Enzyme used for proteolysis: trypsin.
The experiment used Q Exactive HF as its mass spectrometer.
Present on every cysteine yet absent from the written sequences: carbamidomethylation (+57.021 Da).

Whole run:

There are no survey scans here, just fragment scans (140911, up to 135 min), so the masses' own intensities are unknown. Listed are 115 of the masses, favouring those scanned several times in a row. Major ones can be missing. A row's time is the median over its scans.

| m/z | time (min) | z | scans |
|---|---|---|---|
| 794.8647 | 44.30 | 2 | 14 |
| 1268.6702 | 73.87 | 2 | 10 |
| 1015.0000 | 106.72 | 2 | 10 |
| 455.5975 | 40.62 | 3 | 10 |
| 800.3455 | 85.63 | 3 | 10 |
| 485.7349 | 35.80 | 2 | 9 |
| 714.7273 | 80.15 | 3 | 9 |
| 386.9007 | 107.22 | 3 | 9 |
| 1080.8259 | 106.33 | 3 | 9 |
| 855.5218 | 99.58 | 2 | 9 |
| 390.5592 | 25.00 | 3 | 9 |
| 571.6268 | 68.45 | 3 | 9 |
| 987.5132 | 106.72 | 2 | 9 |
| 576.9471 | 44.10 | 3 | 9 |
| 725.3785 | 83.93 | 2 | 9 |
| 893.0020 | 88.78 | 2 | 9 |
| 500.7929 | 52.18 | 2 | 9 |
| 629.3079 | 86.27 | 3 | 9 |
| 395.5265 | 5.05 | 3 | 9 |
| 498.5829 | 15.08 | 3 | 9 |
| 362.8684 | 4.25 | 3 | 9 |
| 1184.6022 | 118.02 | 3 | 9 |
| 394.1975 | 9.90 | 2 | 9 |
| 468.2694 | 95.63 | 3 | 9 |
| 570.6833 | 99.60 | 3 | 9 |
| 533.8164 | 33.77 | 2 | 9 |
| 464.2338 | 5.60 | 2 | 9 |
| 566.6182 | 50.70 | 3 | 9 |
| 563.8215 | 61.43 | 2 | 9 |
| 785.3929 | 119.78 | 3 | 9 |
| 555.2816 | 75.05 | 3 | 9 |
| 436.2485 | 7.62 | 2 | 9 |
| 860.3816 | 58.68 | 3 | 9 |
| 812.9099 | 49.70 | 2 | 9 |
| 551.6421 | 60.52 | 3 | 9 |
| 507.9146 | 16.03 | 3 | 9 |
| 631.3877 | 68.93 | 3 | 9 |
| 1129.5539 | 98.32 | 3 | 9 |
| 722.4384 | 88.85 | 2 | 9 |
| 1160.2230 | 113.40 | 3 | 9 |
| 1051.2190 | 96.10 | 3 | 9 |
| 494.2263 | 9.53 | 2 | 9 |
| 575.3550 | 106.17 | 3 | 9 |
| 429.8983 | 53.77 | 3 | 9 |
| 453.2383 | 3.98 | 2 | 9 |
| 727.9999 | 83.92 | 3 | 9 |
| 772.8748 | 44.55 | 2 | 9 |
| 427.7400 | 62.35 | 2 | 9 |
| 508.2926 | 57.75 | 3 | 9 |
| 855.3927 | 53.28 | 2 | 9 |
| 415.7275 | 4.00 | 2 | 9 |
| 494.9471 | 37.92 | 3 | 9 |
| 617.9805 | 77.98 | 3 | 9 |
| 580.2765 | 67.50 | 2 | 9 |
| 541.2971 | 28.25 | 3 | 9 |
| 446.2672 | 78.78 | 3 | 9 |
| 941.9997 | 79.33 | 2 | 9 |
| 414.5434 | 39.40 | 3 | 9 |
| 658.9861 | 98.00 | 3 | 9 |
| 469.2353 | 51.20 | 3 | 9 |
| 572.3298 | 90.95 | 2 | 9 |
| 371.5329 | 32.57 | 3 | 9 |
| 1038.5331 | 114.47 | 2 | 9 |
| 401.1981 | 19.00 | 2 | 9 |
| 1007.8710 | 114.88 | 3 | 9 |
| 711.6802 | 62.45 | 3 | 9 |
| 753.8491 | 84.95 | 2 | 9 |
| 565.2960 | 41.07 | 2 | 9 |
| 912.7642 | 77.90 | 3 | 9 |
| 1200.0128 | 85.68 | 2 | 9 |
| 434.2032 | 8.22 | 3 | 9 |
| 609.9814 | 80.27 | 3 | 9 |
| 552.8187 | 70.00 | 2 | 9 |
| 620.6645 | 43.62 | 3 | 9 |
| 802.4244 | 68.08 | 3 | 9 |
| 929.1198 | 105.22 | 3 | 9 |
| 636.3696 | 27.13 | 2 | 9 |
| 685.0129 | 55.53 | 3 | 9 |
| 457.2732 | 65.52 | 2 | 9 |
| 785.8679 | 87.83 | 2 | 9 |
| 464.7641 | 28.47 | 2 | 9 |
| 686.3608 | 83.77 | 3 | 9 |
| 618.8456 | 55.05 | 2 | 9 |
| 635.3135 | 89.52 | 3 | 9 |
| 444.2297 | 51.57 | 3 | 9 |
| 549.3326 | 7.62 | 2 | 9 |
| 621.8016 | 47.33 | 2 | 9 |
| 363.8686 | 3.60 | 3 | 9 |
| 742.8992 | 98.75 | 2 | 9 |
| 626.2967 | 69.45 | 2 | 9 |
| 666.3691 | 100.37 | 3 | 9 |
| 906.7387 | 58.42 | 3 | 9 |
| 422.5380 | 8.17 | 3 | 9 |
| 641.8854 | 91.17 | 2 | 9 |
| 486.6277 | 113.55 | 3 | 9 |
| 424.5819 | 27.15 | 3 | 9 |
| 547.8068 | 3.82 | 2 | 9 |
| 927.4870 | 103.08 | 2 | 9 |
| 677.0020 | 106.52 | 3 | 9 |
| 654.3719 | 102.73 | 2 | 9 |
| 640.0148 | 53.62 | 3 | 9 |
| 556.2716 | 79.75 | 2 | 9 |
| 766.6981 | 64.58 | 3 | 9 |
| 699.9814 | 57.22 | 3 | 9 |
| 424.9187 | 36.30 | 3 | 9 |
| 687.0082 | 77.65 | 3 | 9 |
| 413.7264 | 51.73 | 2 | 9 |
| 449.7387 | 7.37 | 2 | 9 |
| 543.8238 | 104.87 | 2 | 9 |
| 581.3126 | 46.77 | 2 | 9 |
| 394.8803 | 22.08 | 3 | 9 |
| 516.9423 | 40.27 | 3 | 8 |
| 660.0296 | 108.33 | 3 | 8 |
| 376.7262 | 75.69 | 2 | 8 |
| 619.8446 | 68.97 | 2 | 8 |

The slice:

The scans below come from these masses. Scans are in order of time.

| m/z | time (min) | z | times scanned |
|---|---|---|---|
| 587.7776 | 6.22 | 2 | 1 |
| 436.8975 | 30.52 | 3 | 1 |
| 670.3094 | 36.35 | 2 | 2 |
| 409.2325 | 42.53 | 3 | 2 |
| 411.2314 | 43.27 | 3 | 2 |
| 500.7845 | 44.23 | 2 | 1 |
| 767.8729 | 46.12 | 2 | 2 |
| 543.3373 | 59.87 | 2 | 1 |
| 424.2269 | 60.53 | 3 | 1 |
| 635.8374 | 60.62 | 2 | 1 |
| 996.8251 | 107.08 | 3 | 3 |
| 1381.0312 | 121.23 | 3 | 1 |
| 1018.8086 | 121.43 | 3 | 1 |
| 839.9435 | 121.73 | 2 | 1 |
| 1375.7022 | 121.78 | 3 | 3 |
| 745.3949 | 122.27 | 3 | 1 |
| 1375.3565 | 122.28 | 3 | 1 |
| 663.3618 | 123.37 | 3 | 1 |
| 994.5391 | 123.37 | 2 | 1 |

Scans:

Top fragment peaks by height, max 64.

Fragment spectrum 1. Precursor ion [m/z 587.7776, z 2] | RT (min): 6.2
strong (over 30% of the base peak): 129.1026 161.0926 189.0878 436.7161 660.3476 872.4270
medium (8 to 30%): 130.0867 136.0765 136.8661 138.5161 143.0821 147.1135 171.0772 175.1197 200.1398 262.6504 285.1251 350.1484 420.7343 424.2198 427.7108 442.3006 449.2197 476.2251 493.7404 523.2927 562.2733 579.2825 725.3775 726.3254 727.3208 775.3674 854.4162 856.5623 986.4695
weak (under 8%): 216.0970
Top candidate: STNPDHVGGYK
Estimated probability: 99%
Other candidates: none
Peak labels: 147.11 -> y1, 424.22 -> y4, 523.29 -> y5, 660.35 -> y6, 775.37 -> y7, 872.43 -> y8, 436.72 -> y8++, 986.47 -> y9, 493.74 -> y9++, 189.09 -> b2, 129.10 -> y1-H2O, 130.09 -> y1-NH3, 854.42 -> y8-H2O, 427.71 -> y8-H2O++, 171.08 -> b2-H2O, 161.09 -> a2, 216.10 -> int. TN, 350.15 -> int. PDH, 136.08 -> imm Y

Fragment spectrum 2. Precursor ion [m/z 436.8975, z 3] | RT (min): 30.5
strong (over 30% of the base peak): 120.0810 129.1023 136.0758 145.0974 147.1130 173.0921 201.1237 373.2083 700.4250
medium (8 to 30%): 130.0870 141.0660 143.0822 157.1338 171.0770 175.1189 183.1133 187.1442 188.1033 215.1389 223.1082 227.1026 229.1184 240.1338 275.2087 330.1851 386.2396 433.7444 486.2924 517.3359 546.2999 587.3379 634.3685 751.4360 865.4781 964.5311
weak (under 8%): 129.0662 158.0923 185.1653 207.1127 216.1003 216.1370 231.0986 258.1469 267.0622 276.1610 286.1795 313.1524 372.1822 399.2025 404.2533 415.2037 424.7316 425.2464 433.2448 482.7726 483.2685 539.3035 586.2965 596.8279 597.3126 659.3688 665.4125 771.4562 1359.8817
Top candidate: NTEVNSFLEKK
Estimated probability: 99%
Other candidates: none
Peak labels: 147.11 -> y1, 275.21 -> y2, 404.25 -> y3, 517.34 -> y4, 751.44 -> y6, 865.48 -> y7, 433.24 -> y7++, 482.77 -> y8++, 216.10 -> b2, 129.10 -> y1-H2O, 130.09 -> y1-NH3, 386.24 -> y3-H2O, 424.73 -> y7-NH3++, 188.10 -> a2, 120.08 -> imm F
Likely interfering peptide: TAITIPEK (2+, m/z 436.76): 173.09 -> b2, 373.21 -> y3, 486.29 -> y4, 587.34 -> y5, 700.43 -> y6

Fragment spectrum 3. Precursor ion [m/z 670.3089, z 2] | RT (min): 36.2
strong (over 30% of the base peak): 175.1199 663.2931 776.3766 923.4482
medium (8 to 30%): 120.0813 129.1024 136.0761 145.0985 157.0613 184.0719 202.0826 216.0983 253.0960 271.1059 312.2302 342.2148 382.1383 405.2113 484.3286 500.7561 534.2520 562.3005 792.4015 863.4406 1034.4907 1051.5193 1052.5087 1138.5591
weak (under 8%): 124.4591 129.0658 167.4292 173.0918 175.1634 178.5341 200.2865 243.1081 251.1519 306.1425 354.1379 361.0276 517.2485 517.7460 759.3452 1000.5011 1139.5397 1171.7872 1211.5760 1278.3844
Top candidate: GGSSQFLEETER
Estimated probability: 99%
Other candidates: none
Peak labels: 175.12 -> y1, 405.21 -> y3, 534.25 -> y4, 663.29 -> y5, 776.38 -> y6, 923.45 -> y7, 1051.52 -> y8, 1138.56 -> y9, 202.08 -> b3, 759.35 -> y6-NH3, 1034.49 -> y8-NH3, 517.25 -> y8-H2O++, 517.75 -> y8-NH3++, 184.07 -> b3-H2O, 271.11 -> b4-H2O, 216.10 -> int. SQ, 120.08 -> imm F

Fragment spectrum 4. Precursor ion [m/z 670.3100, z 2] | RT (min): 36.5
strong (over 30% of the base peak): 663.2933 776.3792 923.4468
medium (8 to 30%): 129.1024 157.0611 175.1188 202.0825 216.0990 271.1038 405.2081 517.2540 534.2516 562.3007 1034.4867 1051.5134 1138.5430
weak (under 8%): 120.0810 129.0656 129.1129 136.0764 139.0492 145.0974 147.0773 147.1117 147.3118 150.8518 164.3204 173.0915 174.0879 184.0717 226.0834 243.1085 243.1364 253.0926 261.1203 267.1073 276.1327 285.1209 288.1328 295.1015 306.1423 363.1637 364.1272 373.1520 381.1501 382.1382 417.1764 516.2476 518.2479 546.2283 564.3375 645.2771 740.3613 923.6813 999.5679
Same precursor as scan 3 and at about the same time. Recurring here: scan 3's y1, y3, y4, y5, y6, y7, y8 and y9.
Top candidate: GGSSQFLEETER
Estimated probability: 99%
Other candidates: none
Peak labels: 175.12 -> y1, 405.21 -> y3, 534.25 -> y4, 663.29 -> y5, 776.38 -> y6, 923.45 -> y7, 1051.51 -> y8, 1138.54 -> y9, 202.08 -> b3, 417.18 -> b5, 516.25 -> y4-H2O, 645.28 -> y5-H2O, 1034.49 -> y8-NH3, 517.25 -> y8-H2O++, 184.07 -> b3-H2O, 271.10 -> b4-H2O, 546.23 -> b6-H2O, 174.09 -> a3, 216.10 -> int. SQ, 243.14 -> int. LE, 276.13 -> int. QF, 363.16 -> int. SQF, 120.08 -> imm F, 129.11 -> imm R

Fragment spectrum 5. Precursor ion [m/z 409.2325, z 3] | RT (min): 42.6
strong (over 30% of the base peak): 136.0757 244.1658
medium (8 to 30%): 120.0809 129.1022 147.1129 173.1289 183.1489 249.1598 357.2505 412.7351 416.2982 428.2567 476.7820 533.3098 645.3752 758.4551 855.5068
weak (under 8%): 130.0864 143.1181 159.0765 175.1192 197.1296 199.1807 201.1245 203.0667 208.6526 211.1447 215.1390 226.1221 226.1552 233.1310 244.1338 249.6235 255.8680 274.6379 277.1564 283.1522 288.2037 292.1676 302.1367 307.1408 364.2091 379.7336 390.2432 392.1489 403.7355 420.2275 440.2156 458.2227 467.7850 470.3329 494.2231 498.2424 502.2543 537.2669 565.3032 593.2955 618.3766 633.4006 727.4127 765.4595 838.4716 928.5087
Top candidate: YKSDVYLLPK
Estimated probability: 99%
Other candidates: none
Peak labels: 147.11 -> y1, 244.17 -> y2, 357.25 -> y3, 470.33 -> y4, 633.40 -> y5, 292.17 -> b2, 494.22 -> b4, 593.30 -> b5, 129.10 -> y1-H2O, 130.09 -> y1-NH3, 226.16 -> y2-H2O, 565.30 -> a5, 302.14 -> int. SDV, 136.08 -> imm Y

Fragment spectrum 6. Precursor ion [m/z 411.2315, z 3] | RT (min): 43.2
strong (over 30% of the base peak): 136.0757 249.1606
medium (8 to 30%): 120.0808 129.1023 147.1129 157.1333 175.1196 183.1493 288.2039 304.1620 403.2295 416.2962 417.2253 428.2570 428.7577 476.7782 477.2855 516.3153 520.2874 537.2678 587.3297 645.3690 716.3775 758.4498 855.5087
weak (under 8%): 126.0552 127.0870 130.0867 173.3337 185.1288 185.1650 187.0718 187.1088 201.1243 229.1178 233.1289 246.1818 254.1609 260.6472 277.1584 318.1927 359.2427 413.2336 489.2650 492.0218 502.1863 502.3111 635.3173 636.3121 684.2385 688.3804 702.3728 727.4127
Top candidate: RPYLGEIVER
Estimated probability: 50%
Other candidates: RPYLGELVER - 50%
Peak labels, taking the likeliest candidate: 175.12 -> y1, 304.16 -> y2, 403.23 -> y3, 516.32 -> y4, 702.37 -> y6, 254.16 -> b2, 417.23 -> b3, 587.33 -> b5, 716.38 -> b6, 520.29 -> b9-H2O++, 688.38 -> a6, 136.08 -> imm Y

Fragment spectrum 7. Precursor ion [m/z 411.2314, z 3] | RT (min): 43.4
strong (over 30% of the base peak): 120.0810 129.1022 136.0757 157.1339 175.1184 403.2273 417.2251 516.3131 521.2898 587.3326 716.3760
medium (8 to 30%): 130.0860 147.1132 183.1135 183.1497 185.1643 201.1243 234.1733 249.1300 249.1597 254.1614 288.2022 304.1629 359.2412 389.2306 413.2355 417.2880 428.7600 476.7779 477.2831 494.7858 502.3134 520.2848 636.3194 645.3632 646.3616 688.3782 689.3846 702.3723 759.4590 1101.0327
Top candidate: RPYLGEIVER
Estimated probability: 50%
Other candidates: RPYLGELVER - 50%
Peak labels, taking the likeliest candidate: 175.12 -> y1, 304.16 -> y2, 403.23 -> y3, 516.31 -> y4, 645.36 -> y5, 702.37 -> y6, 254.16 -> b2, 417.23 -> b3, 587.33 -> b5, 716.38 -> b6, 520.28 -> b9-H2O++, 389.23 -> a3, 688.38 -> a6, 136.08 -> imm Y

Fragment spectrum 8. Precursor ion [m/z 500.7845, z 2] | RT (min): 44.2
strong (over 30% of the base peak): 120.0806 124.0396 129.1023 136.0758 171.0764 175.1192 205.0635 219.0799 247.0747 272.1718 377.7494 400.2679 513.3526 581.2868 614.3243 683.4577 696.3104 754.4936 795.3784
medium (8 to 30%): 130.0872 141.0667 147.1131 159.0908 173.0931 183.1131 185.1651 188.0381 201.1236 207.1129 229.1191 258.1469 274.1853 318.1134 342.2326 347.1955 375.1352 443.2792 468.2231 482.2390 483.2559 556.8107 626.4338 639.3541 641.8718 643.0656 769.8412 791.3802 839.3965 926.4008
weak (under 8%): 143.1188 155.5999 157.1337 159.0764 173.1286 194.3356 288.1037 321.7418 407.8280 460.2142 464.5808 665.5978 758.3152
Top candidate: DMAGLLKPR
Estimated probability: 99%
Other candidates: none
Peak labels: 175.12 -> y1, 272.17 -> y2, 400.27 -> y3, 513.35 -> y4, 626.43 -> y5, 683.46 -> y6, 342.23 -> y6++, 754.49 -> y7, 377.75 -> y7++, 247.07 -> b2, 318.11 -> b3, 375.14 -> b4, 219.08 -> a2

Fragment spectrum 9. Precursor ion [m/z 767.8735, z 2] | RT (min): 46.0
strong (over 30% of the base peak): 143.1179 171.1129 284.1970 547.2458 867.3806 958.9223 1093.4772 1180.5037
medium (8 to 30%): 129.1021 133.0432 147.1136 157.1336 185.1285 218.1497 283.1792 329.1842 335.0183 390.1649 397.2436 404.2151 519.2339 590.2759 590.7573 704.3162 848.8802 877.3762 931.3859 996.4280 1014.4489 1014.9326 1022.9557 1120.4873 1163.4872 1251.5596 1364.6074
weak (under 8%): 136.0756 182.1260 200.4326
Top candidate: GILASPEYNADGEAK
Estimated probability: 99%
Other candidates: none
Peak labels: 147.11 -> y1, 218.15 -> y2, 404.22 -> y4, 519.23 -> y5, 590.28 -> y6, 704.32 -> y7, 867.38 -> y8, 996.43 -> y9, 1093.48 -> y10, 547.25 -> y10++, 1180.50 -> y11, 590.76 -> y11++, 1251.56 -> y12, 1364.61 -> y13, 171.11 -> b2, 284.20 -> b3, 129.10 -> y1-H2O, 329.18 -> y3-H2O, 1163.49 -> y11-NH3, 143.12 -> a2, 157.13 -> int. LA-CO, 185.13 -> int. LA, 390.16 -> int. PEY, 136.08 -> imm Y

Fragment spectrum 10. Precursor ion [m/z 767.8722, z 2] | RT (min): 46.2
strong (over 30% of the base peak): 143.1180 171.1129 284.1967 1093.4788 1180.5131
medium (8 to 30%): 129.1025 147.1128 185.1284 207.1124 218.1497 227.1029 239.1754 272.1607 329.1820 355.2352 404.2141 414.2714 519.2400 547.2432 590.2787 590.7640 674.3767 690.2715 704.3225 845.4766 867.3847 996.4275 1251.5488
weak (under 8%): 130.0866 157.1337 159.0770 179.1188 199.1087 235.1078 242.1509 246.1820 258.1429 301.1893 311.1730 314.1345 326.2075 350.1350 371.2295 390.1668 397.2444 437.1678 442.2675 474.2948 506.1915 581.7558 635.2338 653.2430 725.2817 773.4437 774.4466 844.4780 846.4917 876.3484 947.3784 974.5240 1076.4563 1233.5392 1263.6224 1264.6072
Same precursor as scan 9 and at about the same time. Shared peaks include that scan's y7, y8, y9, y10, y10++, y11, y11++ and y12.
Top candidate: GILASPEYNADGEAK
Estimated probability: 99%
Other candidates: none
Peak labels: 147.11 -> y1, 218.15 -> y2, 404.21 -> y4, 519.24 -> y5, 590.28 -> y6, 704.32 -> y7, 867.38 -> y8, 996.43 -> y9, 1093.48 -> y10, 547.24 -> y10++, 1180.51 -> y11, 590.76 -> y11++, 1251.55 -> y12, 171.11 -> b2, 284.20 -> b3, 355.24 -> b4, 442.27 -> b5, 129.10 -> y1-H2O, 130.09 -> y1-NH3, 329.18 -> y3-H2O, 1076.46 -> y10-NH3, 581.76 -> y11-H2O++, 1233.54 -> y12-H2O, 143.12 -> a2, 414.27 -> a5, 157.13 -> int. LA-CO, 159.08 -> int. AS, 185.13 -> int. LA, 199.11 -> int. PE-CO, 227.10 -> int. PE, 272.16 -> int. LAS, 314.13 -> int. SPE, 390.17 -> int. PEY, 690.27 -> int. PEYNAD

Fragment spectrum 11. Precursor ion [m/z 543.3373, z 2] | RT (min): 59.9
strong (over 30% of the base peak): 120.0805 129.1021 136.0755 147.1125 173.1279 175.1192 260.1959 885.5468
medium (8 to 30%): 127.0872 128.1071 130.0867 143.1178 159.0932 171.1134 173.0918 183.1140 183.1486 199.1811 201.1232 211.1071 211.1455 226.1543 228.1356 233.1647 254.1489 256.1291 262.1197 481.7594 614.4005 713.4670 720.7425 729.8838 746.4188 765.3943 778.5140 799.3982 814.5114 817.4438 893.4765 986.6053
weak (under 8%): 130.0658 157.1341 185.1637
Top candidate: VTATVNLLVR
Estimated probability: 98%
Other candidates: none
Peak labels: 175.12 -> y1, 614.40 -> y5, 713.47 -> y6, 814.51 -> y7, 885.55 -> y8, 986.61 -> y9, 201.12 -> b2, 183.11 -> b2-H2O, 254.15 -> b3-H2O, 173.13 -> a2

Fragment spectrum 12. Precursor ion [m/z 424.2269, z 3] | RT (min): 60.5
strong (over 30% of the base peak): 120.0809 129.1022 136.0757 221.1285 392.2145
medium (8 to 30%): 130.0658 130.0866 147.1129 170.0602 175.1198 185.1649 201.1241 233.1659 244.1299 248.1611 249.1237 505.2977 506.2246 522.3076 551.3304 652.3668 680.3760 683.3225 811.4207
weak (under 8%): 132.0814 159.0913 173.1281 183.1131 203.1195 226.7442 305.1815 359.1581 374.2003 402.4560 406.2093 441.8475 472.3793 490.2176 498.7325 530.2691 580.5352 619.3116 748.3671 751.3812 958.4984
Top candidate: KDDFLFISGTK
Estimated probability: 99%
Other candidates: none
Peak labels: 147.11 -> y1, 248.16 -> y2, 305.18 -> y3, 392.21 -> y4, 505.30 -> y5, 652.37 -> y6, 244.13 -> b2, 359.16 -> b3, 506.22 -> b4, 619.31 -> b5, 129.10 -> y1-H2O, 130.09 -> y1-NH3, 374.20 -> y4-H2O, 748.37 -> b6-H2O, 120.08 -> imm F

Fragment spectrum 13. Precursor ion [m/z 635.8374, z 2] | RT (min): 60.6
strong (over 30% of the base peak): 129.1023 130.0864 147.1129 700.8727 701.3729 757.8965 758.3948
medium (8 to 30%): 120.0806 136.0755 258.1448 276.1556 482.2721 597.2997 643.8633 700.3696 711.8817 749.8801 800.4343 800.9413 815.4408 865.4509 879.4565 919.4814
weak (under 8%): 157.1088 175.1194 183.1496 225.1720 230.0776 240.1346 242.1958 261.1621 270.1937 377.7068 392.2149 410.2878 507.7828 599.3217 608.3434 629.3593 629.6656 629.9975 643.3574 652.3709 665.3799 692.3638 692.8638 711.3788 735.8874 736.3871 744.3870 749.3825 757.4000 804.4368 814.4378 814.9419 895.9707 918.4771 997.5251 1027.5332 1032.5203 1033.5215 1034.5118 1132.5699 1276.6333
Same neutral mass as scan 12, in a different charge state and at about the same time. Recurring here: scan 12's y1, y4 and y6.
Top candidate: KDDFLFISGTK
Estimated probability: 90%
Other candidates: none
Peak labels: 147.11 -> y1, 392.21 -> y4, 652.37 -> y6, 1027.53 -> y9, 879.46 -> b7, 129.10 -> y1-H2O, 130.09 -> y1-NH3, 120.08 -> imm F

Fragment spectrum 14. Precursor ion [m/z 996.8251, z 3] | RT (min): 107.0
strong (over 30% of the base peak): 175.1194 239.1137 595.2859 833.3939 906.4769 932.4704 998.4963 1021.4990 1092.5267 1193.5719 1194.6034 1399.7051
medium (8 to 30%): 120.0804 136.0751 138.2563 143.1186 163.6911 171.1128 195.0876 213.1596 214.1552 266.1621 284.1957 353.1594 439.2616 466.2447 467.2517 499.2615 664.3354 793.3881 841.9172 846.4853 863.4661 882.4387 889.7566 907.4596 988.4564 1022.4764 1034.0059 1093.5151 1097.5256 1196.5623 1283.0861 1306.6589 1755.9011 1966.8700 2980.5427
Top candidate: QLEILAQHKFDDEDITADIEFLNDR
Estimated probability: 90%
Other candidates: none
Peak labels: 175.12 -> y1, 664.34 -> y5, 793.39 -> y6, 906.48 -> y7, 1021.50 -> y8, 1092.53 -> y9, 1193.57 -> y10, 1306.66 -> y11, 833.39 -> y14++, 1196.56 -> y20++, 841.92 -> b14++, 499.26 -> y4-H2O, 467.25 -> b4-NH3, 214.16 -> a2, 120.08 -> imm F
Likely interfering peptide: THNLEPYFESFINNLR (2+, m/z 997.49): 239.11 -> b2, 353.16 -> b3, 466.24 -> b4, 595.29 -> b5, 1399.71 -> y11

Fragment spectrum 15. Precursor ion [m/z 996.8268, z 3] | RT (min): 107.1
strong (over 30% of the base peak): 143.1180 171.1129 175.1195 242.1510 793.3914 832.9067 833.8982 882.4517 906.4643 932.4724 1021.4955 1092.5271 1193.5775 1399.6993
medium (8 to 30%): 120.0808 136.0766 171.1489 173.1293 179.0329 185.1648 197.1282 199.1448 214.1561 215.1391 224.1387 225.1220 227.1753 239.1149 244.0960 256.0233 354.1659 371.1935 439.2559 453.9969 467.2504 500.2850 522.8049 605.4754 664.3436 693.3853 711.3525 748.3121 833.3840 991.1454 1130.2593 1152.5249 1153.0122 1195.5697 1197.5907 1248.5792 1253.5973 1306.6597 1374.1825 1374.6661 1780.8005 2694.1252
The same precursor as scan 14 and at about the same time. Shared peaks include that scan's y5, y6, y7, y8, y9, y10, y11 and y14++.
Top candidate: QLEILAQHKFDDEDITADIEFLNDR
Estimated probability: 99%
Other candidates: none
Peak labels: 175.12 -> y1, 664.34 -> y5, 793.39 -> y6, 906.46 -> y7, 1021.50 -> y8, 1092.53 -> y9, 1193.58 -> y10, 1306.66 -> y11, 711.35 -> y12++, 833.38 -> y14++, 1780.80 -> y15, 1374.18 -> y23++, 242.15 -> b2, 371.19 -> b3, 1152.52 -> y19-NH3++, 224.14 -> b2-H2O, 225.12 -> b2-NH3, 354.17 -> b3-NH3, 467.25 -> b4-NH3, 522.80 -> b9-NH3++, 832.91 -> b14-H2O++, 214.16 -> a2, 991.15 -> prec-NH3+++, 197.13 -> int. IT-H2O, 215.14 -> int. IT, 227.18 -> int. IL, 120.08 -> imm F

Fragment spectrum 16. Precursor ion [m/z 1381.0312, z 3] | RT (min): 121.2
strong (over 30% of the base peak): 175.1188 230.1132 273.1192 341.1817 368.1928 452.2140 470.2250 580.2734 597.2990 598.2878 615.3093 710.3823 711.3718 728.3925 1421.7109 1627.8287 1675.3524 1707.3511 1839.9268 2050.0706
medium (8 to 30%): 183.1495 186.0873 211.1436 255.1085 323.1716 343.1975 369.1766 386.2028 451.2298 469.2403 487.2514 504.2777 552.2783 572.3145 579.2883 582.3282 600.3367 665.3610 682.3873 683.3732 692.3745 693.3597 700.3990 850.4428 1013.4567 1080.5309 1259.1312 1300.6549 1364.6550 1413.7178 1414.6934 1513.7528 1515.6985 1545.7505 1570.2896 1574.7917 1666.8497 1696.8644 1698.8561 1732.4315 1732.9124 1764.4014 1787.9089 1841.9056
Top candidate: QGSITQIPILTM[+15.9949]PNDDITHPIPDLTGYITEGQIYVDR
Estimated probability: 90%
Other candidates: none
Peak labels: 175.12 -> y1, 552.28 -> y4, 665.36 -> y5, 850.44 -> y7, 1080.53 -> y9, 1627.83 -> y14, 1839.93 -> y16, 1421.71 -> y25++, 1545.75 -> y27++, 1707.35 -> y30++, 186.09 -> b2, 273.12 -> b3, 386.20 -> b4, 487.25 -> b5, 615.31 -> b6, 728.39 -> b7, 1364.66 -> y24-NH3++, 1675.35 -> y30-CH4SO++, 255.11 -> b3-H2O, 368.19 -> b4-H2O, 369.18 -> b4-NH3, 469.24 -> b5-H2O, 470.23 -> b5-NH3, 597.30 -> b6-H2O, 598.29 -> b6-NH3, 710.38 -> b7-H2O, 711.37 -> b7-NH3, 700.40 -> a7, 183.15 -> int. IP-CO, 211.14 -> int. IP, 230.11 -> int. TQ, 343.20 -> int. ITQ, 572.31 -> int. PILTM[+15.9949]

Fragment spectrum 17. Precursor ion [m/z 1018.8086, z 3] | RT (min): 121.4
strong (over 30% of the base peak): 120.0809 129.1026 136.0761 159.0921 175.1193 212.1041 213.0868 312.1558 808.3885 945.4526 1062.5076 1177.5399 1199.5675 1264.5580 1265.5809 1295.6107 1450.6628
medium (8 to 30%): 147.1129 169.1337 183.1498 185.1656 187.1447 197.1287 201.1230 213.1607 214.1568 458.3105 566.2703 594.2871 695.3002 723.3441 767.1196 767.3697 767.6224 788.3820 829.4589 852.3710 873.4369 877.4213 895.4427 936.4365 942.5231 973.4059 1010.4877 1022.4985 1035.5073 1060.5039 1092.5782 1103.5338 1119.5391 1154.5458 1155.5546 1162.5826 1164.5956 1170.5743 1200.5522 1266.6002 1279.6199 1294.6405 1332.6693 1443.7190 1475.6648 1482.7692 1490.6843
Top candidate: FKEPPAFGPMCDLLWSDPLEEFGNEK isolated at M+1
Estimated probability: 90%
Other candidates: none
Peak labels: 147.11 -> y1, 594.29 -> y5, 723.34 -> y6, 852.37 -> y7, 1062.51 -> y9, 1177.54 -> y10, 1264.56 -> y11, 1450.66 -> y12, 1490.68 -> b13, 895.44 -> b15++, 129.10 -> y1-H2O, 1295.61 -> b22-NH3++, 120.08 -> imm F, 159.09 -> imm W

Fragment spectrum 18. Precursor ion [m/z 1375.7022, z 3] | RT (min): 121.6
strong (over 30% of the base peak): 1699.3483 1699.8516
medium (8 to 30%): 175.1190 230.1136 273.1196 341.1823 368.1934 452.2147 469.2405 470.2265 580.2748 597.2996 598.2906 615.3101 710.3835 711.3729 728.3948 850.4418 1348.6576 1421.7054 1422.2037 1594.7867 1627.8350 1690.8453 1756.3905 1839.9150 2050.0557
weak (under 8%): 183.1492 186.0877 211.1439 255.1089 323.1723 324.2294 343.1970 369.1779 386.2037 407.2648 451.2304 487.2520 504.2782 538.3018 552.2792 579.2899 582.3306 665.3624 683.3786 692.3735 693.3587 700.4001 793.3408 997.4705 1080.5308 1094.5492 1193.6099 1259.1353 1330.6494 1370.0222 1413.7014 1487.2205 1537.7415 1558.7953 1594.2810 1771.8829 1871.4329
Compared with scan 16, this peptide measures about 15.99 Da lighter. Recurring here: that scan's y1, y4, y5, y7, y9, y14, y16 and y25++. Shifted by that mass, divided by the ion's charge: scan 16's y27++ to 1537.74, y30++ to 1699.35.
Top candidate: QGSITQIPILTMPNDDITHPIPDLTGYITEGQIYVDR
Estimated probability: 99%
Other candidates: none
Peak labels: 175.12 -> y1, 552.28 -> y4, 665.36 -> y5, 850.44 -> y7, 1080.53 -> y9, 1193.61 -> y10, 1413.70 -> y12, 1627.84 -> y14, 1839.92 -> y16, 2050.06 -> y18, 1421.71 -> y25++, 1487.22 -> y26++, 1537.74 -> y27++, 1594.28 -> y28++, 1699.35 -> y30++, 186.09 -> b2, 273.12 -> b3, 386.20 -> b4, 487.25 -> b5, 615.31 -> b6, 728.39 -> b7, 1690.85 -> y30-NH3++, 255.11 -> b3-H2O, 368.19 -> b4-H2O, 369.18 -> b4-NH3, 469.24 -> b5-H2O, 470.23 -> b5-NH3, 597.30 -> b6-H2O, 710.38 -> b7-H2O, 711.37 -> b7-NH3, 700.40 -> a7, 1370.02 -> prec-NH3+++, 183.15 -> int. IP-CO, 211.14 -> int. IP, 230.11 -> int. TQ, 324.23 -> int. IPI, 343.20 -> int. ITQ, 504.28 -> int. QIYV, 1422.20 -> y25++ isotope, 1594.79 -> y28++ isotope, 1699.85 -> y30++ isotope

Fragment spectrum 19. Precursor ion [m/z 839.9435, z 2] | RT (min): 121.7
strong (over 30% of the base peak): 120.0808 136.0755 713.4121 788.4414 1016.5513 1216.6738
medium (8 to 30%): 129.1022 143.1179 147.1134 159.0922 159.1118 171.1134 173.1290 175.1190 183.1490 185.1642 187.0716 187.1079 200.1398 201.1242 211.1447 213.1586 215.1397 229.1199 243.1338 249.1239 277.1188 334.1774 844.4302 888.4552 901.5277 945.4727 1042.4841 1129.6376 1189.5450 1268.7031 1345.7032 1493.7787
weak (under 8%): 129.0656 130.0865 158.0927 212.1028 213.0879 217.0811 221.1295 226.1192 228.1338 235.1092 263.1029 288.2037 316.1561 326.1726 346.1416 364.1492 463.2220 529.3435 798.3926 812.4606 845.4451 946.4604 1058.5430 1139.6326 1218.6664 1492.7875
Top candidate: SVFESLDIGW[+15.9949]QLLR
Estimated probability: 70%
Other candidates: something unlisted - 30%
Peak labels: 175.12 -> y1, 288.20 -> y2, 529.34 -> y4, 788.44 -> y6, 901.53 -> y7, 1016.55 -> y8, 1129.64 -> y9, 1216.67 -> y10, 1345.70 -> y11, 1492.79 -> y12, 187.11 -> b2, 334.18 -> b3, 463.22 -> b4, 158.09 -> y1-NH3, 159.11 -> a2, 143.12 -> int. IG-CO, 171.11 -> int. IG, 173.13 -> int. SL-CO, 201.12 -> int. SL, 217.08 -> int. ES, 229.12 -> int. LD, 249.12 -> int. FE-CO, 277.12 -> int. FE, 346.14 -> int. FES-H2O, 364.15 -> int. FES, 120.08 -> imm F, 159.09 -> imm W, 1493.78 -> y12 isotope

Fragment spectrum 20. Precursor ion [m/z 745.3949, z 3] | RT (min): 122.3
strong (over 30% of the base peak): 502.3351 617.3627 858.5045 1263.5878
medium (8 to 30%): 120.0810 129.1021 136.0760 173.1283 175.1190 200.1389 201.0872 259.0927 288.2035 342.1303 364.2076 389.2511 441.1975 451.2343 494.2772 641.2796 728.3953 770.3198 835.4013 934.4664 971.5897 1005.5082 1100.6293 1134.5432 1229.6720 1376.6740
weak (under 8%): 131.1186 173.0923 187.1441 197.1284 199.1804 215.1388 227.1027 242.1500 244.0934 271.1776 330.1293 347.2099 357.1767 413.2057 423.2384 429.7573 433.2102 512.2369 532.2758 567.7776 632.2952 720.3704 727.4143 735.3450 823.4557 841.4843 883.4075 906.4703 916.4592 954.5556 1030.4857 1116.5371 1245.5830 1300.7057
Top candidate: AKFFPEDVAEEIIQDITLR
Estimated probability: 98%
Other candidates: none
Peak labels: 175.12 -> y1, 288.20 -> y2, 389.25 -> y3, 502.34 -> y4, 617.36 -> y5, 858.50 -> y7, 429.76 -> y7++, 971.59 -> y8, 1100.63 -> y9, 1229.67 -> y10, 1300.71 -> y11, 200.14 -> b2, 347.21 -> b3, 494.28 -> b4, 720.37 -> b6, 835.40 -> b7, 934.47 -> b8, 1005.51 -> b9, 1134.54 -> b10, 567.78 -> b10++, 1263.59 -> b11, 632.30 -> b11++, 1376.67 -> b12, 271.18 -> y2-NH3, 727.41 -> y6-H2O, 728.40 -> y6-NH3, 364.21 -> y6-H2O++, 841.48 -> y7-NH3, 954.56 -> y8-NH3, 916.46 -> b8-H2O, 1116.54 -> b10-H2O, 1245.58 -> b11-H2O, 906.47 -> a8, 173.09 -> int. AE-CO, 187.14 -> int. IT-CO, 197.13 -> int. IT-H2O, 201.09 -> int. AE, 215.14 -> int. IT, 227.10 -> int. PE, 242.15 -> int. IQ, 244.09 -> int. QD, 259.09 -> int. EE, 330.13 -> int. AEE, 342.13 -> int. PED, 357.18 -> int. IQD, 423.24 -> int. KFF, 441.20 -> int. PEDV, 512.24 -> int. PEDVA, 641.28 -> int. PEDVAE, 120.08 -> imm F

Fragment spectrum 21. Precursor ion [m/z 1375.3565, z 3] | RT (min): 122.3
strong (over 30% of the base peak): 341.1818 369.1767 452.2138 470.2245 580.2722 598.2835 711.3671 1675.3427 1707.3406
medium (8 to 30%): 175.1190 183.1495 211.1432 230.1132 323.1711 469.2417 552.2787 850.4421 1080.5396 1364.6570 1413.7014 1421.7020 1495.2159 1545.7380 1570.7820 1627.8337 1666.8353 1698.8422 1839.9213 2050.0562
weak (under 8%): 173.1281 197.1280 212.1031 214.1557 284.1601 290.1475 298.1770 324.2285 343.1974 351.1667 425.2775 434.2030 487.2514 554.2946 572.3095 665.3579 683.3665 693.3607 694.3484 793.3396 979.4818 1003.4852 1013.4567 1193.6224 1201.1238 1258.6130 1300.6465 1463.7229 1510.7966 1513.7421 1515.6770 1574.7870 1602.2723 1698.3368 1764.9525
Against scan 16, this peptide measures about 17.02 Da lighter. The peaks in common include scan 16's y5, y7, y9, y14, y16, y25++, y27++ and y30++. Shifted by that mass: that scan's b4 to 369.18, b5 to 470.22, b6 to 598.28, b7 to 711.37.
Top candidate: [-17.0265]-QGSITQIPILTM[+15.9949]PNDDITHPIPDLTGYITEGQIYVDR
Estimated probability: 99%
Other candidates: none
Peak labels: 175.12 -> y1, 290.15 -> y2, 552.28 -> y4, 665.36 -> y5, 850.44 -> y7, 979.48 -> y8, 1080.54 -> y9, 1193.62 -> y10, 1413.70 -> y12, 1627.83 -> y14, 1839.92 -> y16, 2050.06 -> y18, 1201.12 -> y21++, 1421.70 -> y25++, 1495.22 -> y26++, 1545.74 -> y27++, 1602.27 -> y28++, 1707.34 -> y30++, 369.18 -> b4, 470.22 -> b5, 598.28 -> b6, 711.37 -> b7, 1364.66 -> y24-NH3++, 1513.74 -> y27-CH4SO++, 1675.34 -> y30-CH4SO++, 1698.34 -> y30-H2O++, 1698.84 -> y30-NH3++, 351.17 -> b4-H2O, 452.21 -> b5-H2O, 580.27 -> b6-H2O, 693.36 -> b7-H2O, 694.35 -> b7-NH3, 341.18 -> a4, 183.15 -> int. IP-CO, 211.14 -> int. IP, 212.10 -> int. PN, 230.11 -> int. TQ, 324.23 -> int. IPI, 343.20 -> int. ITQ, 425.28 -> int. PILT, 572.31 -> int. PILTM[+15.9949]

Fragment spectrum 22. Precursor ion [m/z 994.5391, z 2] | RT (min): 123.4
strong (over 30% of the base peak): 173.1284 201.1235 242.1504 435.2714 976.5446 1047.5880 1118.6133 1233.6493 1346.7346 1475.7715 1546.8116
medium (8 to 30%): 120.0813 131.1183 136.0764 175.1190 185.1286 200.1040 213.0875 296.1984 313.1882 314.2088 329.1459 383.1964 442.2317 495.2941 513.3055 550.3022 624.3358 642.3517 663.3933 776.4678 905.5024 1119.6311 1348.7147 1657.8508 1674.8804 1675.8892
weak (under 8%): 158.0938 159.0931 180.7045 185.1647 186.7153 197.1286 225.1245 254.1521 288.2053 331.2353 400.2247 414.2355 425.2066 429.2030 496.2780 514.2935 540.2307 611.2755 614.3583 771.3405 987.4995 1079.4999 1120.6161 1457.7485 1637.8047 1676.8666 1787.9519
Top candidate: TVIQAEIDAAAELIDFLR
Estimated probability: 99%
Other candidates: none
Peak labels: 175.12 -> y1, 288.21 -> y2, 435.27 -> y3, 550.30 -> y4, 663.39 -> y5, 776.47 -> y6, 905.50 -> y7, 976.54 -> y8, 1047.59 -> y9, 1118.61 -> y10, 1233.65 -> y11, 1346.73 -> y12, 1475.77 -> y13, 1546.81 -> y14, 1674.88 -> y15, 1787.95 -> y16, 201.12 -> b2, 314.21 -> b3, 513.31 -> b5, 642.35 -> b6, 158.09 -> y1-NH3, 1457.75 -> y13-H2O, 1657.85 -> y15-NH3, 296.20 -> b3-H2O, 495.29 -> b5-H2O, 496.28 -> b5-NH3, 624.34 -> b6-H2O, 173.13 -> a2, 200.10 -> int. QA, 242.15 -> int. IQ, 313.19 -> int. IQA, 329.15 -> int. QAE, 442.23 -> int. IQAE, 120.08 -> imm F, 1675.89 -> y15 isotope

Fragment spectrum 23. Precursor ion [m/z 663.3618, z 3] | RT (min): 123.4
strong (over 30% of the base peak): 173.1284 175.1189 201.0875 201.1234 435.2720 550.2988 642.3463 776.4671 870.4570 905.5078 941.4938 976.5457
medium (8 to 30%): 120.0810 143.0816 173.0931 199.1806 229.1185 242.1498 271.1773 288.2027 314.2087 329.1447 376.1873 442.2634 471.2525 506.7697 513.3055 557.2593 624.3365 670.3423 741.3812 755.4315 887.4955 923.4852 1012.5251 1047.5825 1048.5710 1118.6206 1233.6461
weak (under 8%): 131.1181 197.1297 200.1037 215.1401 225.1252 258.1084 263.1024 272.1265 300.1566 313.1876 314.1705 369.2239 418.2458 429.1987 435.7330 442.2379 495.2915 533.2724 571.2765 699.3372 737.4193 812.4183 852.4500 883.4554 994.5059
The same neutral mass as scan 22, in a different charge state and at about the same time. Shared peaks include scan 22's y3, y4, y6, y7, y8, y9, y10 and y11.
Top candidate: TVIQAEIDAAAELIDFLR
Estimated probability: 99%
Other candidates: none
Peak labels: 175.12 -> y1, 288.20 -> y2, 435.27 -> y3, 550.30 -> y4, 776.47 -> y6, 905.51 -> y7, 976.55 -> y8, 1047.58 -> y9, 1118.62 -> y10, 1233.65 -> y11, 201.12 -> b2, 314.21 -> b3, 442.26 -> b4, 513.31 -> b5, 642.35 -> b6, 755.43 -> b7, 870.46 -> b8, 941.49 -> b9, 1012.53 -> b10, 271.18 -> y2-NH3, 418.25 -> y3-NH3, 533.27 -> y4-NH3, 887.50 -> y7-H2O, 495.29 -> b5-H2O, 624.34 -> b6-H2O, 737.42 -> b7-H2O, 852.45 -> b8-H2O, 923.49 -> b9-H2O, 173.13 -> a2, 143.08 -> int. AA, 173.09 -> int. AE-CO, 200.10 -> int. QA, 201.09 -> int. AE, 229.12 -> int. ID, 242.15 -> int. IQ, 258.11 -> int. DAA, 263.10 -> int. DF, 272.13 -> int. AAE, 300.16 -> int. IDA, 313.19 -> int. IQA, 314.17 -> int. AEI, 329.14 -> int. QAE, 376.19 -> int. IDF, 429.20 -> int. AEID, 120.08 -> imm F

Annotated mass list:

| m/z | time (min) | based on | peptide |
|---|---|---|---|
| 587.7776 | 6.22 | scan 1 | STNPDHVGGYK |
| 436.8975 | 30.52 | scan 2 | NTEVNSFLEKK |
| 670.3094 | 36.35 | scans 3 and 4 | GGSSQFLEETER |
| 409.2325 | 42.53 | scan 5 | YKSDVYLLPK |
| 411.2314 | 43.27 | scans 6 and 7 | RPYLGEIVER (I or L uncertain) |
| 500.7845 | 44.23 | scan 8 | DMAGLLKPR |
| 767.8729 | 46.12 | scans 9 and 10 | GILASPEYNADGEAK |
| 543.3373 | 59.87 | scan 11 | VTATVNLLVR |
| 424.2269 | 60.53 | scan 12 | KDDFLFISGTK |
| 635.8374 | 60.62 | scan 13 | KDDFLFISGTK |
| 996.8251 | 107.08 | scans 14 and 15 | QLEILAQHKFDDEDITADIEFLNDR |
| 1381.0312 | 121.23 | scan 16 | QGSITQIPILTM[+15.9949]PNDDITHPIPDLTGYITEGQIYVDR |
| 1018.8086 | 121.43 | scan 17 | FKEPPAFGPMCDLLWSDPLEEFGNEK isolated at M+1 |
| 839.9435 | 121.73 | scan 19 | SVFESLDIGW[+15.9949]QLLR (uncertain) |
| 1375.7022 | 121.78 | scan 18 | QGSITQIPILTMPNDDITHPIPDLTGYITEGQIYVDR |
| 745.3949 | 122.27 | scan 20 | AKFFPEDVAEEIIQDITLR |
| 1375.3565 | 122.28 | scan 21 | [-17.0265]-QGSITQIPILTM[+15.9949]PNDDITHPIPDLTGYITEGQIYVDR |
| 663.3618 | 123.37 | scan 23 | TVIQAEIDAAAELIDFLR |
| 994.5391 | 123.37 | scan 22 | TVIQAEIDAAAELIDFLR |